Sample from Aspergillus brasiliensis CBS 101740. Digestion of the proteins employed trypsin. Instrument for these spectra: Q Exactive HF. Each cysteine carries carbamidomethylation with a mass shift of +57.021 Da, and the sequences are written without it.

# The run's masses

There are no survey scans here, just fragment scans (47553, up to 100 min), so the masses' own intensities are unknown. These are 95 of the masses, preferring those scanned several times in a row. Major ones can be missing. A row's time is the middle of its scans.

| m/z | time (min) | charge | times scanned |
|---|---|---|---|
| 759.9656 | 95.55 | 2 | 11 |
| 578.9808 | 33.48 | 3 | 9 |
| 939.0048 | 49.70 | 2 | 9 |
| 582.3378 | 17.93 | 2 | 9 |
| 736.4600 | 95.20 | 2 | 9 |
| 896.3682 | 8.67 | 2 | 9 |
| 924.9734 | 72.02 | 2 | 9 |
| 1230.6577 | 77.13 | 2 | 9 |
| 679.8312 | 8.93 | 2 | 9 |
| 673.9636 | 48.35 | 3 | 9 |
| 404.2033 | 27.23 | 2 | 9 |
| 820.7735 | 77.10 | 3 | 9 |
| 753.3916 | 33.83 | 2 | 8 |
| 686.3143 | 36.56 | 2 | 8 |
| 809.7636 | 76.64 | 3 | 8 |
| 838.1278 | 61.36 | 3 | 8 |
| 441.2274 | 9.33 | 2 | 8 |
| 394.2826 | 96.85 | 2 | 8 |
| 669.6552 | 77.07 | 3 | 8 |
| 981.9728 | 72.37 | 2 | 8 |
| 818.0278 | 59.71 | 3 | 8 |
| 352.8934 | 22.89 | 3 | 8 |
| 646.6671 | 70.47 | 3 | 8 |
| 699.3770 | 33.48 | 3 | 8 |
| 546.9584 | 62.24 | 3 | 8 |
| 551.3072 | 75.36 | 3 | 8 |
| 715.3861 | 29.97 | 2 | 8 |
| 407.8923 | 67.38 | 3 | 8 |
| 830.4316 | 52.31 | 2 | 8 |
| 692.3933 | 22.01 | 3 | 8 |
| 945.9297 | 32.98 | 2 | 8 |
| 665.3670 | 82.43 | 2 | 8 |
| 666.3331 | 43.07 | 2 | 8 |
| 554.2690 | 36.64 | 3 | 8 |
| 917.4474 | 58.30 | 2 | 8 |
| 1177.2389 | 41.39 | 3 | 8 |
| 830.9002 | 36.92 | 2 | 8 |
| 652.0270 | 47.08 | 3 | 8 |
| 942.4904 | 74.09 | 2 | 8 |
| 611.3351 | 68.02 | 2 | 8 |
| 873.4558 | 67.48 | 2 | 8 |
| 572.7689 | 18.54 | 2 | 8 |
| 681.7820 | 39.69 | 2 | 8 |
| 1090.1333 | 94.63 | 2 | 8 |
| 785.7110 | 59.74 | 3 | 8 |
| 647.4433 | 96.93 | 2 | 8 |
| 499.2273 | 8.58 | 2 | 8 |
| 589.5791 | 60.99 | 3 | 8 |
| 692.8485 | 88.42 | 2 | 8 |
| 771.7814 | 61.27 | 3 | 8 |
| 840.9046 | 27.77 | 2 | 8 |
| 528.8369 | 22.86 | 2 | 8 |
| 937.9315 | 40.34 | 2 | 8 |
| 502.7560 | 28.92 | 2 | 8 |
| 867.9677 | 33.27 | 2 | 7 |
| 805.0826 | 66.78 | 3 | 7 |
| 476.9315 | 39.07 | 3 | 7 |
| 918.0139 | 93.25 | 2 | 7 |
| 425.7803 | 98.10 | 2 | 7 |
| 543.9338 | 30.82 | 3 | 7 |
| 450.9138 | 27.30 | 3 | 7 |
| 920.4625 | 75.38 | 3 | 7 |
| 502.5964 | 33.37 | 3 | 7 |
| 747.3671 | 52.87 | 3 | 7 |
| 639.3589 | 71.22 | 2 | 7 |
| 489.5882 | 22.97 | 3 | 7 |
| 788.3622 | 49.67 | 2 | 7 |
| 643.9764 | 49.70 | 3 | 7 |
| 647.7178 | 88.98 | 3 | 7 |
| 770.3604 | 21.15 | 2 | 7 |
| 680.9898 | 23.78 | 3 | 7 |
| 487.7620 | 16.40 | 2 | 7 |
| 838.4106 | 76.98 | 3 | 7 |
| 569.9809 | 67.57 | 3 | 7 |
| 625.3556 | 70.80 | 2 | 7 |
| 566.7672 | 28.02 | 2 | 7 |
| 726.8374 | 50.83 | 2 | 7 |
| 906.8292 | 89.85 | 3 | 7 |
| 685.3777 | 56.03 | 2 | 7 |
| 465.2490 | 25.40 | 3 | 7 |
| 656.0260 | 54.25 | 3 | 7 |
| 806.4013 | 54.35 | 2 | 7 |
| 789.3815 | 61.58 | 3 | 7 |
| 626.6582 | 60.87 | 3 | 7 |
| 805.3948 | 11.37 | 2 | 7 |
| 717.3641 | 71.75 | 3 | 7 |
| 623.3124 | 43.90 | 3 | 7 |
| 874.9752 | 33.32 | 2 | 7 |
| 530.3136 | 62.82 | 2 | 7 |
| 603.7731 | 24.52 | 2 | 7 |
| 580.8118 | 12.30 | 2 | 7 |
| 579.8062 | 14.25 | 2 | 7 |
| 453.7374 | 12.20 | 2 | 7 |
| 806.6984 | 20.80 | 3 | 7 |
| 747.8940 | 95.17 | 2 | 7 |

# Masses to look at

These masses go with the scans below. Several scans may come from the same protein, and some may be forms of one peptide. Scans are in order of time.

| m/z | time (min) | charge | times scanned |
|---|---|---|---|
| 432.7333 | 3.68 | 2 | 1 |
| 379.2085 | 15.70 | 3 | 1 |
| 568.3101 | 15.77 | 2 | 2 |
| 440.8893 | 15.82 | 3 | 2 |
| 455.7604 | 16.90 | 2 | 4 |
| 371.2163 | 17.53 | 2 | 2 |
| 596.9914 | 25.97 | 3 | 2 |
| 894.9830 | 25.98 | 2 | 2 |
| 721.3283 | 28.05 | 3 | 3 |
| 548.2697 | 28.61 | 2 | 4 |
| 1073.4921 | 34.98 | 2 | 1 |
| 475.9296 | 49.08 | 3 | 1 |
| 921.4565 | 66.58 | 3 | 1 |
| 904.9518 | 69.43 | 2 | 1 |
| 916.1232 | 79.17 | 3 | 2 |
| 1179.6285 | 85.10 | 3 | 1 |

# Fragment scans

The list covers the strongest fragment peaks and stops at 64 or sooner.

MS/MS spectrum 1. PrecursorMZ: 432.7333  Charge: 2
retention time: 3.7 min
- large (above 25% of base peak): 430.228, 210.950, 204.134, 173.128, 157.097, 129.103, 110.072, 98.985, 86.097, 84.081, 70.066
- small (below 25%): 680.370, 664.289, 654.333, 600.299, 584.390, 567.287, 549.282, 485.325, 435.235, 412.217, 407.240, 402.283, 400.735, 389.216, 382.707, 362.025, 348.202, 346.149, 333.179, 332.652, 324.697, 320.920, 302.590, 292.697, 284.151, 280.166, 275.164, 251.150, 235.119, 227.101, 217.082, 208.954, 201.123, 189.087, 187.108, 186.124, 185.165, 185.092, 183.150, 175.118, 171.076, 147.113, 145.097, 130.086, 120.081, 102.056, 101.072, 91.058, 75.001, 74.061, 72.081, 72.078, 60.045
Shortlist:
  SPIHPEGK: confident, 99%
Protein: ATP citrate synthase (ASPBRDRAFT_113999, A0A1L9V0K1)
Annotation: 60.045 [a1], 70.066 [imm(P)], 84.081 [imm(K-NH3)], 86.097 [imm(L/I)], 102.056 [imm(E)], 110.072 [imm(H)], 129.103 [y1-H2O], 130.086 [y1-NH3], 147.113 [y1], 157.097 [a2], 185.092 [b2], 186.124 [y2-H2O], 187.108 [y2-NH3], 204.134 [y2], 280.166 [b3-H2O], 284.151 [y5++], 333.179 [y3], 348.202 [internal PIH], 389.216 [y7++], 407.240 [a4], 412.217 [y4-H2O], 430.228 [y4], 435.235 [b4], 549.282 [y5-H2O], 567.287 [y5], 680.370 [y6]

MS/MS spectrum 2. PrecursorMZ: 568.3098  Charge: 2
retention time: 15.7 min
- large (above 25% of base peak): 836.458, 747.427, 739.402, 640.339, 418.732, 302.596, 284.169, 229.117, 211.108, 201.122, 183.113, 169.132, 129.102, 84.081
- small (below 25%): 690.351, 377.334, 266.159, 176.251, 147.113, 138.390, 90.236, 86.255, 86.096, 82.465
Shortlist:
  EVAPVLNEHK: confident, 99%
Protein: ATP citrate synthase (ASPBRDRAFT_113999, A0A1L9V0K1)
Annotation: 84.081 [imm(K-NH3)], 86.096 [imm(L/I)], 129.102 [y1-H2O], 147.113 [y1], 201.122 [a2], 211.108 [b2-H2O], 229.117 [b2], 266.159 [y2-H2O], 284.169 [y2], 418.732 [y7++], 640.339 [y5], 690.351 [internal PVLNEH], 739.402 [y6], 836.458 [y7]

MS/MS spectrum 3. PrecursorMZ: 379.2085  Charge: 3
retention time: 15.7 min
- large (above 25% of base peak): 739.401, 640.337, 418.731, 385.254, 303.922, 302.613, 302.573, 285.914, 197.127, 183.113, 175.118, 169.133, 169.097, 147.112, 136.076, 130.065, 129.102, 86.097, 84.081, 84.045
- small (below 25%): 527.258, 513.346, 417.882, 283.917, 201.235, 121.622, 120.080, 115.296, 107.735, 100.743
The same neutral mass as scan 2, at another charge and at about the same time. Shared peaks include scan 2's y1, y5, y6 and y7++.
Shortlist:
  EVAPVLNEHK: confident, 99%
Protein: ATP citrate synthase (ASPBRDRAFT_113999, A0A1L9V0K1)
Annotation: 84.045 [imm(E-H2O)], 84.081 [imm(K-NH3)], 86.097 [imm(L/I)], 129.102 [y1-H2O], 147.112 [y1], 418.731 [y7++], 527.258 [y4], 640.337 [y5], 739.401 [y6]

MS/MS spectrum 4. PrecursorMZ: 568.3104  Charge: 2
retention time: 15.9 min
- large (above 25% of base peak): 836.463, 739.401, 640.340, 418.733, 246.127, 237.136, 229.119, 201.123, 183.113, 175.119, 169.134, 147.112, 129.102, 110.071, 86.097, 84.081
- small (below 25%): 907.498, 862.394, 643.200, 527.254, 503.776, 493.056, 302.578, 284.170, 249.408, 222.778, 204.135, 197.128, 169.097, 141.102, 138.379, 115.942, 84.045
Same precursor as scan 2 and at about the same time. The peaks in common include that scan's b2, y1, y2, y5, y6, y7 and y7++.
Shortlist:
  EVAPVLNEHK: confident, 99%
Protein: ATP citrate synthase (ASPBRDRAFT_113999, A0A1L9V0K1)
Annotation: 84.045 [imm(E-H2O)], 84.081 [imm(K-NH3)], 86.097 [imm(L/I)], 110.071 [imm(H)], 129.102 [y1-H2O], 141.102 [internal AP-CO], 147.112 [y1], 169.097 [internal AP], 169.134 [internal PV-CO], 197.128 [internal PV], 201.123 [a2], 229.119 [b2], 284.170 [y2], 418.733 [y7++], 527.254 [y4], 640.340 [y5], 739.401 [y6], 836.463 [y7], 907.498 [y8]

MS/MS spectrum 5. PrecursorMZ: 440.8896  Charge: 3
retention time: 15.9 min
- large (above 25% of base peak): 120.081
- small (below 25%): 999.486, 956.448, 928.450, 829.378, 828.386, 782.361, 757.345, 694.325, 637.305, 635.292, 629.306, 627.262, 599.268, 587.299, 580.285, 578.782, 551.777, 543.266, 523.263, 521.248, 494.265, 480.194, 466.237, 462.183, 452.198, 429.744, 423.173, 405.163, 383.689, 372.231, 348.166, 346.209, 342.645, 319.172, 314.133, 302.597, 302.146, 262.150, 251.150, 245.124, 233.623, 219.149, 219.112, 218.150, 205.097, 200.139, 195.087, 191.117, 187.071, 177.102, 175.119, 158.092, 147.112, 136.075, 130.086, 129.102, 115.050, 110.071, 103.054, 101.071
Shortlist:
  FADEDRIQQAK: confident, 99%
Protein: Nucleoside phosphorylase domain-containing protein (ASPBRDRAFT_656341, A0A1L9V2I8)
Annotation: 101.071 [imm(Q)], 120.081 [imm(F)], 129.102 [y1-H2O], 130.086 [y1-NH3], 147.112 [y1], 187.071 [internal AD], 191.117 [a2], 200.139 [y2-H2O], 218.150 [y2], 219.112 [b2], 346.209 [y3], 372.231 [y6++], 429.744 [y7++], 494.265 [y8++], 543.266 [y9-NH3++], 551.777 [y9++], 587.299 [y10++], 829.378 [b7-H2O]
Likely interfering peptide: HGGGGGGFGGGGFGSR (3+, m/z 440.87): 175.119 [y1], 195.087 [b2], 262.150 [y2], 319.172 [y3], 423.173 [b6], 480.194 [b7], 523.263 [y5], 580.285 [y6], 627.262 [b8], 637.305 [y7], 694.325 [y8]

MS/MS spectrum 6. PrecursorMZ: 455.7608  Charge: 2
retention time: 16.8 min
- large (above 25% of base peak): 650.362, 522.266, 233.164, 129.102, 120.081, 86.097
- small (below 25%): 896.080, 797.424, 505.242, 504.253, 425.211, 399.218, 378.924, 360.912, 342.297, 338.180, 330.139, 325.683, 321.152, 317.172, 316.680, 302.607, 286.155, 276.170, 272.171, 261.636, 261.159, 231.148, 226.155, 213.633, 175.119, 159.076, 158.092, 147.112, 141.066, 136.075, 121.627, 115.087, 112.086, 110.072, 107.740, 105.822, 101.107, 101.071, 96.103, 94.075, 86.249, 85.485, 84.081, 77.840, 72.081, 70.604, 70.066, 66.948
Shortlist:
  LFKPSYR: confident, 99%
Protein: Nucleoside phosphorylase domain-containing protein (ASPBRDRAFT_656341, A0A1L9V2I8)
Annotation: 70.066 [imm(P)], 84.081 [imm(K-NH3)], 86.097 [imm(L/I)], 101.107 [imm(K)], 112.086 [imm(R-NH3)], 120.081 [imm(F)], 136.075 [imm(Y)], 158.092 [y1-NH3], 175.119 [y1], 226.155 [internal KP], 233.164 [a2], 261.159 [b2], 261.636 [y4++], 276.170 [internal FK], 316.680 [y5-H2O++], 317.172 [y5-NH3++], 321.152 [y2-NH3], 325.683 [y5++], 338.180 [y2], 399.218 [y6++], 425.211 [y3], 504.253 [y4-H2O], 505.242 [y4-NH3], 522.266 [y4], 650.362 [y5], 797.424 [y6]

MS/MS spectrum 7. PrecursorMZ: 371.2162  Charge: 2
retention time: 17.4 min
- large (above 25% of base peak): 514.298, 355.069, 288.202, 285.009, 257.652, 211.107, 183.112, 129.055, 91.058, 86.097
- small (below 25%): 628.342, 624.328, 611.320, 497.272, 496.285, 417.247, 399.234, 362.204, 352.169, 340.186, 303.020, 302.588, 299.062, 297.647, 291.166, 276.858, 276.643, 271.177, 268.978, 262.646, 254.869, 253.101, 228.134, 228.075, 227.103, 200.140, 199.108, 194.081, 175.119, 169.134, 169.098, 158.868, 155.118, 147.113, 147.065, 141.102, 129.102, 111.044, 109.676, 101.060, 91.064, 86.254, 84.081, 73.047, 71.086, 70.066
Shortlist:
  IGGPELR: confident, 98%
Protein: N,N-dimethylformamidase beta subunit-like C-terminal domain-containing protein (ASPBRDRAFT_660080, A0A1L9U9K1)
Annotation: 70.066 [imm(P)], 86.097 [imm(L/I)], 175.119 [y1], 199.108 [internal PE-CO], 200.140 [a3], 227.103 [internal PE], 228.134 [b3], 257.652 [y4++], 271.177 [y2-NH3], 288.202 [y2], 340.186 [internal PEL], 399.234 [y3-H2O], 417.247 [y3], 496.285 [y4-H2O], 497.272 [y4-NH3], 514.298 [y4], 611.320 [y6-NH3], 628.342 [y6]

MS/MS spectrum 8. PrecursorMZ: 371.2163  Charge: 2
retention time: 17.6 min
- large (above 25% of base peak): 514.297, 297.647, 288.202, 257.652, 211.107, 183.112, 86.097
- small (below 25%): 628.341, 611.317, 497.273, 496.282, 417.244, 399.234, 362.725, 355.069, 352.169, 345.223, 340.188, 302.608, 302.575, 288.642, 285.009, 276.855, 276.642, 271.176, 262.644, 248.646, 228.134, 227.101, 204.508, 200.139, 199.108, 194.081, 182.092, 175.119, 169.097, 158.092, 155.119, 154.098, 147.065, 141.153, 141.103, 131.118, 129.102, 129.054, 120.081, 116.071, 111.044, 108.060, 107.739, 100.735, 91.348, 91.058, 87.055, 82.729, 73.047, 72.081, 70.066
Same precursor as scan 7 and at about the same time. Shared peaks include scan 7's b3, y1, y2, y3, y4, y4++ and y6.
Shortlist:
  IGGPELR: confident, 98%
Protein: N,N-dimethylformamidase beta subunit-like C-terminal domain-containing protein (ASPBRDRAFT_660080, A0A1L9U9K1)
Annotation: 70.066 [imm(P)], 86.097 [imm(L/I)], 158.092 [y1-NH3], 175.119 [y1], 199.108 [internal PE-CO], 200.139 [a3], 227.101 [internal PE], 228.134 [b3], 248.646 [y4-H2O++], 257.652 [y4++], 271.176 [y2-NH3], 288.202 [y2], 340.188 [internal PEL], 399.234 [y3-H2O], 417.244 [y3], 496.282 [y4-H2O], 497.273 [y4-NH3], 514.297 [y4], 611.317 [y6-NH3], 628.341 [y6]

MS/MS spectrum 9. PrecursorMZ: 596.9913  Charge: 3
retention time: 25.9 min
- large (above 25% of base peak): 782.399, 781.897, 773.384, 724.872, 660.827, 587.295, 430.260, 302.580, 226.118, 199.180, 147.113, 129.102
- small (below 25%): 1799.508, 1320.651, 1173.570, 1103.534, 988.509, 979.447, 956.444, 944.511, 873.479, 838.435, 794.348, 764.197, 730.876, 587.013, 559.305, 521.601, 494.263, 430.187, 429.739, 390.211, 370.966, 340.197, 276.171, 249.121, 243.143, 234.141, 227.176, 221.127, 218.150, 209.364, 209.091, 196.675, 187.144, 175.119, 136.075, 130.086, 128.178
Compared with scan 5, the neutral mass is about 468.31 Da heavier. Shared peaks include that scan's y1, y2, y7++, y8++ and y10++.
Shortlist:
  LLNKFADEDRIQQAK: confident, 99%
Protein: Nucleoside phosphorylase domain-containing protein (ASPBRDRAFT_656341, A0A1L9V2I8)
Annotation: 129.102 [y1-H2O], 130.086 [y1-NH3], 147.113 [y1], 199.180 [a2], 218.150 [y2], 227.176 [b2], 243.143 [internal NK], 276.171 [internal KF], 390.211 [internal NKF], 429.739 [y7++], 494.263 [y8++], 521.601 [y13+++], 587.295 [y10++], 660.827 [y11++], 724.872 [y12++], 773.384 [y13-NH3++], 781.897 [y13++], 782.399 [y13++ iso1], 838.435 [y14++], 1173.570 [y10], 1320.651 [y11]

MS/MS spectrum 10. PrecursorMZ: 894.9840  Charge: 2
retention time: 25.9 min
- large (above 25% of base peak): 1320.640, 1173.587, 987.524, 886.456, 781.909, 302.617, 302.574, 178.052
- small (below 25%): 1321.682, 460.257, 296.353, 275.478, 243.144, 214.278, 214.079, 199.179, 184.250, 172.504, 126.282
Same neutral mass as scan 9, in a different charge state and at about the same time. Shared peaks include scan 9's y10, y11 and y13++.
Shortlist:
  LLNKFADEDRIQQAK: probable, 90%
Protein: Nucleoside phosphorylase domain-containing protein (ASPBRDRAFT_656341, A0A1L9V2I8)
Annotation: 199.179 [a2], 781.909 [y13++], 886.456 [p-NH3++], 987.524 [y8], 1173.587 [y10], 1320.640 [y11]

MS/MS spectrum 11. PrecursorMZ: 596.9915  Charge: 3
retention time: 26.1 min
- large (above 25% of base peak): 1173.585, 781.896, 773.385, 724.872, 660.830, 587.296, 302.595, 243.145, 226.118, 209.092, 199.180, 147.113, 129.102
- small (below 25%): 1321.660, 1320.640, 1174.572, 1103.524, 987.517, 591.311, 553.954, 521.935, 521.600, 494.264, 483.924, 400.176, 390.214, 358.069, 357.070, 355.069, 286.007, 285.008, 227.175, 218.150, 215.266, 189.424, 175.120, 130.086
Same precursor as scan 9 and at about the same time. Shared peaks include scan 9's y8++, y10, y10++, y11, y11++, y12++, y13++ and y13+++.
Shortlist:
  LLNKFADEDRIQQAK: confident, 99%
Protein: Nucleoside phosphorylase domain-containing protein (ASPBRDRAFT_656341, A0A1L9V2I8)
Annotation: 129.102 [y1-H2O], 130.086 [y1-NH3], 147.113 [y1], 199.180 [a2], 218.150 [y2], 227.175 [b2], 243.145 [internal NK], 390.214 [internal NKF], 494.264 [y8++], 521.600 [y13+++], 521.935 [y13+++ iso1], 587.296 [y10++], 591.311 [p-NH3+++], 660.830 [y11++], 724.872 [y12++], 773.385 [y13-NH3++], 781.896 [y13++], 987.517 [y8], 1173.585 [y10], 1320.640 [y11]

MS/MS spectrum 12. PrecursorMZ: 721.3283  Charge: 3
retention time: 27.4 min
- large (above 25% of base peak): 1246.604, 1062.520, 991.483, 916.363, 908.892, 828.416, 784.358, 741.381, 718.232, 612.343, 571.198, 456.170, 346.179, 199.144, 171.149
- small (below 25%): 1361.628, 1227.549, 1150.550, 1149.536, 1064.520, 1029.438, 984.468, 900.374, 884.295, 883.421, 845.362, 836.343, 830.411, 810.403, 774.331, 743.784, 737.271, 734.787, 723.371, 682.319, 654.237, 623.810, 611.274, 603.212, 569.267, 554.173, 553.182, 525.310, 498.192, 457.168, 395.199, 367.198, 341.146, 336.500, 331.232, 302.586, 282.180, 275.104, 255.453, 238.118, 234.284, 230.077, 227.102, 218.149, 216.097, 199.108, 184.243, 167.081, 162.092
Shortlist:
  VVM(ox)PENDDPSAYSESGHIAK: confident, 99%
Protein: Nucleoside phosphorylase domain-containing protein (ASPBRDRAFT_656341, A0A1L9V2I8)
Annotation: 171.149 [a2], 199.108 [internal PE-CO], 199.144 [b2], 218.149 [y2], 227.102 [internal PE], 230.077 [internal ND], 282.180 [b3-CH4SO], 331.232 [y3], 341.146 [internal PEN], 346.179 [b3], 395.199 [internal SGHI], 456.170 [internal PEND], 525.310 [y5], 571.198 [internal PENDD], 612.343 [y6], 623.810 [y12++], 723.371 [y7-H2O], 741.381 [y7], 810.403 [y8-H2O], 828.416 [y8], 900.374 [y17-NH3++], 908.892 [y17++], 916.363 [b8], 991.483 [y9], 1062.520 [y10], 1149.536 [y11], 1150.550 [y11 iso1], 1246.604 [y12], 1361.628 [y13]

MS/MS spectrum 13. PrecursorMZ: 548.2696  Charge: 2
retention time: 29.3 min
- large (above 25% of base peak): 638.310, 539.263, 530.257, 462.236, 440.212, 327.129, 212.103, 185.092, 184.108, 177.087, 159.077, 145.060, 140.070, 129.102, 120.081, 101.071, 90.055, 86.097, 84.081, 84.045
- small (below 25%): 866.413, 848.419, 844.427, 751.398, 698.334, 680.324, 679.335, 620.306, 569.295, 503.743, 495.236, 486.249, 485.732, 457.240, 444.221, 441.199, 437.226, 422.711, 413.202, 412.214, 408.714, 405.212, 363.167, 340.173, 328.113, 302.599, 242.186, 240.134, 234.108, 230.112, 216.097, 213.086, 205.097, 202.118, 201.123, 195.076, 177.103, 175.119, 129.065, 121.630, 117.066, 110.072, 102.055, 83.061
Shortlist:
  QTDIKEFGSA: confident, 99%
Protein: ATP citrate synthase (ASPBRDRAFT_113999, A0A1L9V0K1)
Annotation: 84.045 [imm(E-H2O)], 84.081 [imm(K-NH3)], 86.097 [imm(L/I)], 90.055 [y1], 101.071 [a1], 102.055 [imm(E)], 117.066 [internal GS-CO], 120.081 [imm(F)], 145.060 [internal GS], 159.077 [y2-H2O], 177.087 [y2], 177.103 [internal FG-CO], 202.118 [a2], 205.097 [internal FG], 212.103 [b2-H2O], 213.086 [b2-NH3], 216.097 [y3-H2O], 230.112 [b2], 234.108 [y3], 242.186 [internal IK], 327.129 [b3-H2O], 328.113 [b3-NH3], 363.167 [y4-H2O], 405.212 [internal KEF], 422.711 [b7-H2O++], 440.212 [b4-H2O], 441.199 [b4-NH3], 462.236 [internal KEFG], 495.236 [b9-NH3++], 503.743 [b9++], 539.263 [p-H2O++], 569.295 [b5-NH3], 620.306 [y6-H2O], 638.310 [y6], 698.334 [b6-NH3], 751.398 [y7], 844.427 [b7-H2O], 848.419 [y8-H2O], 866.413 [y8]

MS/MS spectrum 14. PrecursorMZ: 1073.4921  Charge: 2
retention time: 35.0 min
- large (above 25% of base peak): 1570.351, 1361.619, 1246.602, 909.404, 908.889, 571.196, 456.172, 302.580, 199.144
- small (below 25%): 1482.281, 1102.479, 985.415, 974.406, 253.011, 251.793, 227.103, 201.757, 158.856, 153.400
Compared with scan 12, the neutral mass is about 15.99 Da lighter. The peaks in common include scan 12's b2, y12, y13 and y17++.
Shortlist:
  VVMPENDDPSAYSESGHIAK: possible, 60%
Protein: Nucleoside phosphorylase domain-containing protein (ASPBRDRAFT_656341, A0A1L9V2I8), if the peptide is right
Annotation: 199.144 [b2], 227.103 [internal PE], 571.196 [internal PENDD], 908.889 [y17++], 974.406 [y18++], 1246.602 [y12], 1361.619 [y13]

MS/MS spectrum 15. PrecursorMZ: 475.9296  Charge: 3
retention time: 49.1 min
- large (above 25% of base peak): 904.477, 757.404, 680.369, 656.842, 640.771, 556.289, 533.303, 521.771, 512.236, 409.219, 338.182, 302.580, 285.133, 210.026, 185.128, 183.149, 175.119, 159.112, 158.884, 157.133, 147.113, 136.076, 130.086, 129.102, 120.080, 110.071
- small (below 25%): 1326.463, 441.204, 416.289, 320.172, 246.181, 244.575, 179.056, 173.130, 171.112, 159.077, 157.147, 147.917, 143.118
Shortlist:
  LASLHFPEDVAVK: confident, 99%
Protein: ATP citrate synthase (ASPBRDRAFT_113999, A0A1L9V0K1)
Annotation: 110.071 [imm(H)], 120.080 [imm(F)], 129.102 [y1-H2O], 130.086 [y1-NH3], 143.118 [internal VA-CO], 147.113 [y1], 157.133 [a2], 159.077 [internal AS], 159.112 [y3++], 171.112 [internal VA], 185.128 [b2], 246.181 [y2], 285.133 [internal HF], 320.172 [internal SLH-H2O], 338.182 [internal SLH], 409.219 [internal ASLH], 416.289 [y4], 512.236 [internal PEDVA], 656.842 [y12++], 757.404 [y7], 904.477 [y8]

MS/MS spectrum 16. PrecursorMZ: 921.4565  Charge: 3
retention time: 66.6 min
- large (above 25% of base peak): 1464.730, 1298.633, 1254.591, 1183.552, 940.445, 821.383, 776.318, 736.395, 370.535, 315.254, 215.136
Shortlist:
  KPYFTVSSAESTPLAATATW(ox)EDFVK: unlikely, 35%
Protein: Nucleoside phosphorylase domain-containing protein (ASPBRDRAFT_656341, A0A1L9V2I8), if the peptide is right
Annotation: 736.395 [b6], 821.383 [y6-H2O], 940.445 [y7], 1183.552 [y10], 1254.591 [y11], 1298.633 [b12], 1464.730 [y13]

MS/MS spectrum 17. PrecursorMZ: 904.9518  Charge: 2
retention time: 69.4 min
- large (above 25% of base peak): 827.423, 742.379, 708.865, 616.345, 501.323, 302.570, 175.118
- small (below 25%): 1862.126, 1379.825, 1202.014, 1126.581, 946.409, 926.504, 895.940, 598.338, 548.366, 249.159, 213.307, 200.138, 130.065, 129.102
Shortlist: none found

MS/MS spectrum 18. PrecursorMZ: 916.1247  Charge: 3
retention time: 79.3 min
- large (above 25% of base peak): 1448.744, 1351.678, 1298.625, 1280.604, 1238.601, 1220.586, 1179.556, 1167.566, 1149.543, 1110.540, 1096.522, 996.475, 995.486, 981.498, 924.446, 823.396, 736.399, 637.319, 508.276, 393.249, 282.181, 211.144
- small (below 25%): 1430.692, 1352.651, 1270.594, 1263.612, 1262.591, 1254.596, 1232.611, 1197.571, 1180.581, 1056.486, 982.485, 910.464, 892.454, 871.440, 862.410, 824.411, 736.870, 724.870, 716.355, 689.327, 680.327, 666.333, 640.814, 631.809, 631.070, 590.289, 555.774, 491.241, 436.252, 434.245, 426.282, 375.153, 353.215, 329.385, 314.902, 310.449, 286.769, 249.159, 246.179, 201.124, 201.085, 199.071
Shortlist:
  KPYFTVSSAESTPLAATATWEDFVK: confident, 99%
Protein: Nucleoside phosphorylase domain-containing protein (ASPBRDRAFT_656341, A0A1L9V2I8)
Annotation: 201.085 [internal AE], 201.124 [internal TV], 211.144 [internal PL], 246.179 [y2], 282.181 [internal PLA], 353.215 [internal PLAA], 393.249 [y3], 491.241 [y4-NH3], 508.276 [y4], 555.774 [b10++], 590.289 [b11-H2O++], 637.319 [y5], 640.814 [b12-H2O++], 689.327 [b13-H2O++], 716.355 [y13-NH3++], 724.870 [y13++], 736.399 [b6], 823.396 [y6], 892.454 [b8-H2O], 910.464 [b8], 924.446 [y7], 981.498 [b9], 995.486 [y8], 1096.522 [y9], 1110.540 [b10], 1149.543 [y10-H2O], 1167.566 [y10], 1179.556 [y22++], 1197.571 [b11], 1220.586 [y11-H2O], 1238.601 [y11], 1280.604 [b12-H2O], 1298.625 [b12], 1351.678 [y12], 1448.744 [y13]

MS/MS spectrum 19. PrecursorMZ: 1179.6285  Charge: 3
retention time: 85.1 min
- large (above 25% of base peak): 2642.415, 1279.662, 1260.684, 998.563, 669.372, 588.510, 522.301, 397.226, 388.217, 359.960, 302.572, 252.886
Shortlist:
  LASLHFPEDVAVKDVLDQAEVVYPWLLTPGSK: possible, 60%
Protein: ATP citrate synthase (ASPBRDRAFT_113999, A0A1L9V0K1), if the peptide is right
Annotation: 388.217 [y4], 522.301 [b5], 669.372 [b6], 998.563 [y9], 1260.684 [y11], 1279.662 [b12], 2642.415 [y24]

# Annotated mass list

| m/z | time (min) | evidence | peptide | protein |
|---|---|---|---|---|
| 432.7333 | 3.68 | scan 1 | SPIHPEGK | ATP citrate synthase (A0A1L9V0K1) |
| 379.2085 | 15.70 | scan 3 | EVAPVLNEHK | ATP citrate synthase (A0A1L9V0K1) |
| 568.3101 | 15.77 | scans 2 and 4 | EVAPVLNEHK | ATP citrate synthase (A0A1L9V0K1) |
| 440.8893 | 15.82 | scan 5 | FADEDRIQQAK | Nucleoside phosphorylase domain-containing protein (A0A1L9V2I8) |
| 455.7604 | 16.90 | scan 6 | LFKPSYR | Nucleoside phosphorylase domain-containing protein (A0A1L9V2I8) |
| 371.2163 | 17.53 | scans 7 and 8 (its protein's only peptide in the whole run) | IGGPELR | N,N-dimethylformamidase beta subunit-like C-terminal domain-containing protein (A0A1L9U9K1) (rests on one peptide) |
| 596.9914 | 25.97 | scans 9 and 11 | LLNKFADEDRIQQAK | Nucleoside phosphorylase domain-containing protein (A0A1L9V2I8) |
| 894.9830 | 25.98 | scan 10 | LLNKFADEDRIQQAK | Nucleoside phosphorylase domain-containing protein (A0A1L9V2I8) |
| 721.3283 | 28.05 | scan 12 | VVM(ox)PENDDPSAYSESGHIAK | Nucleoside phosphorylase domain-containing protein (A0A1L9V2I8) |
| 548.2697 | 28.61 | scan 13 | QTDIKEFGSA | ATP citrate synthase (A0A1L9V0K1) |
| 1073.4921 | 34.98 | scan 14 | VVMPENDDPSAYSESGHIAK (uncertain) | Nucleoside phosphorylase domain-containing protein (A0A1L9V2I8), if the peptide is right |
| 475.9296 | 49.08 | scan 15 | LASLHFPEDVAVK | ATP citrate synthase (A0A1L9V0K1) |
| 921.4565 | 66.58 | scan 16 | KPYFTVSSAESTPLAATATW(ox)EDFVK (only a guess) | Nucleoside phosphorylase domain-containing protein (A0A1L9V2I8), if the peptide is right |
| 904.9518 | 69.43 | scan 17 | unknown | - |
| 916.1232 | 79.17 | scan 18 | KPYFTVSSAESTPLAATATWEDFVK | Nucleoside phosphorylase domain-containing protein (A0A1L9V2I8) |
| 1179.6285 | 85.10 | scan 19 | LASLHFPEDVAVKDVLDQAEVVYPWLLTPGSK (uncertain) | ATP citrate synthase (A0A1L9V0K1), if the peptide is right |

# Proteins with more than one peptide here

- Scans 1, 2, 3, 4, 13 and 15: 4 peptides of ATP citrate synthase (ASPBRDRAFT_113999, A0A1L9V0K1). These scans cover residues 42-54, 382-389, 416-425 and 476-485 of its 485 residues. Scan 19 may belong here too.
- Scans 5, 6, 9, 10, 11, 12 and 18: 5 peptides of Nucleoside phosphorylase domain-containing protein (ASPBRDRAFT_656341, A0A1L9V2I8). These scans cover residues 144-150, 272-291, 325-339 and 348-372 of its 379 residues. Scans 14 and 16 may belong here too.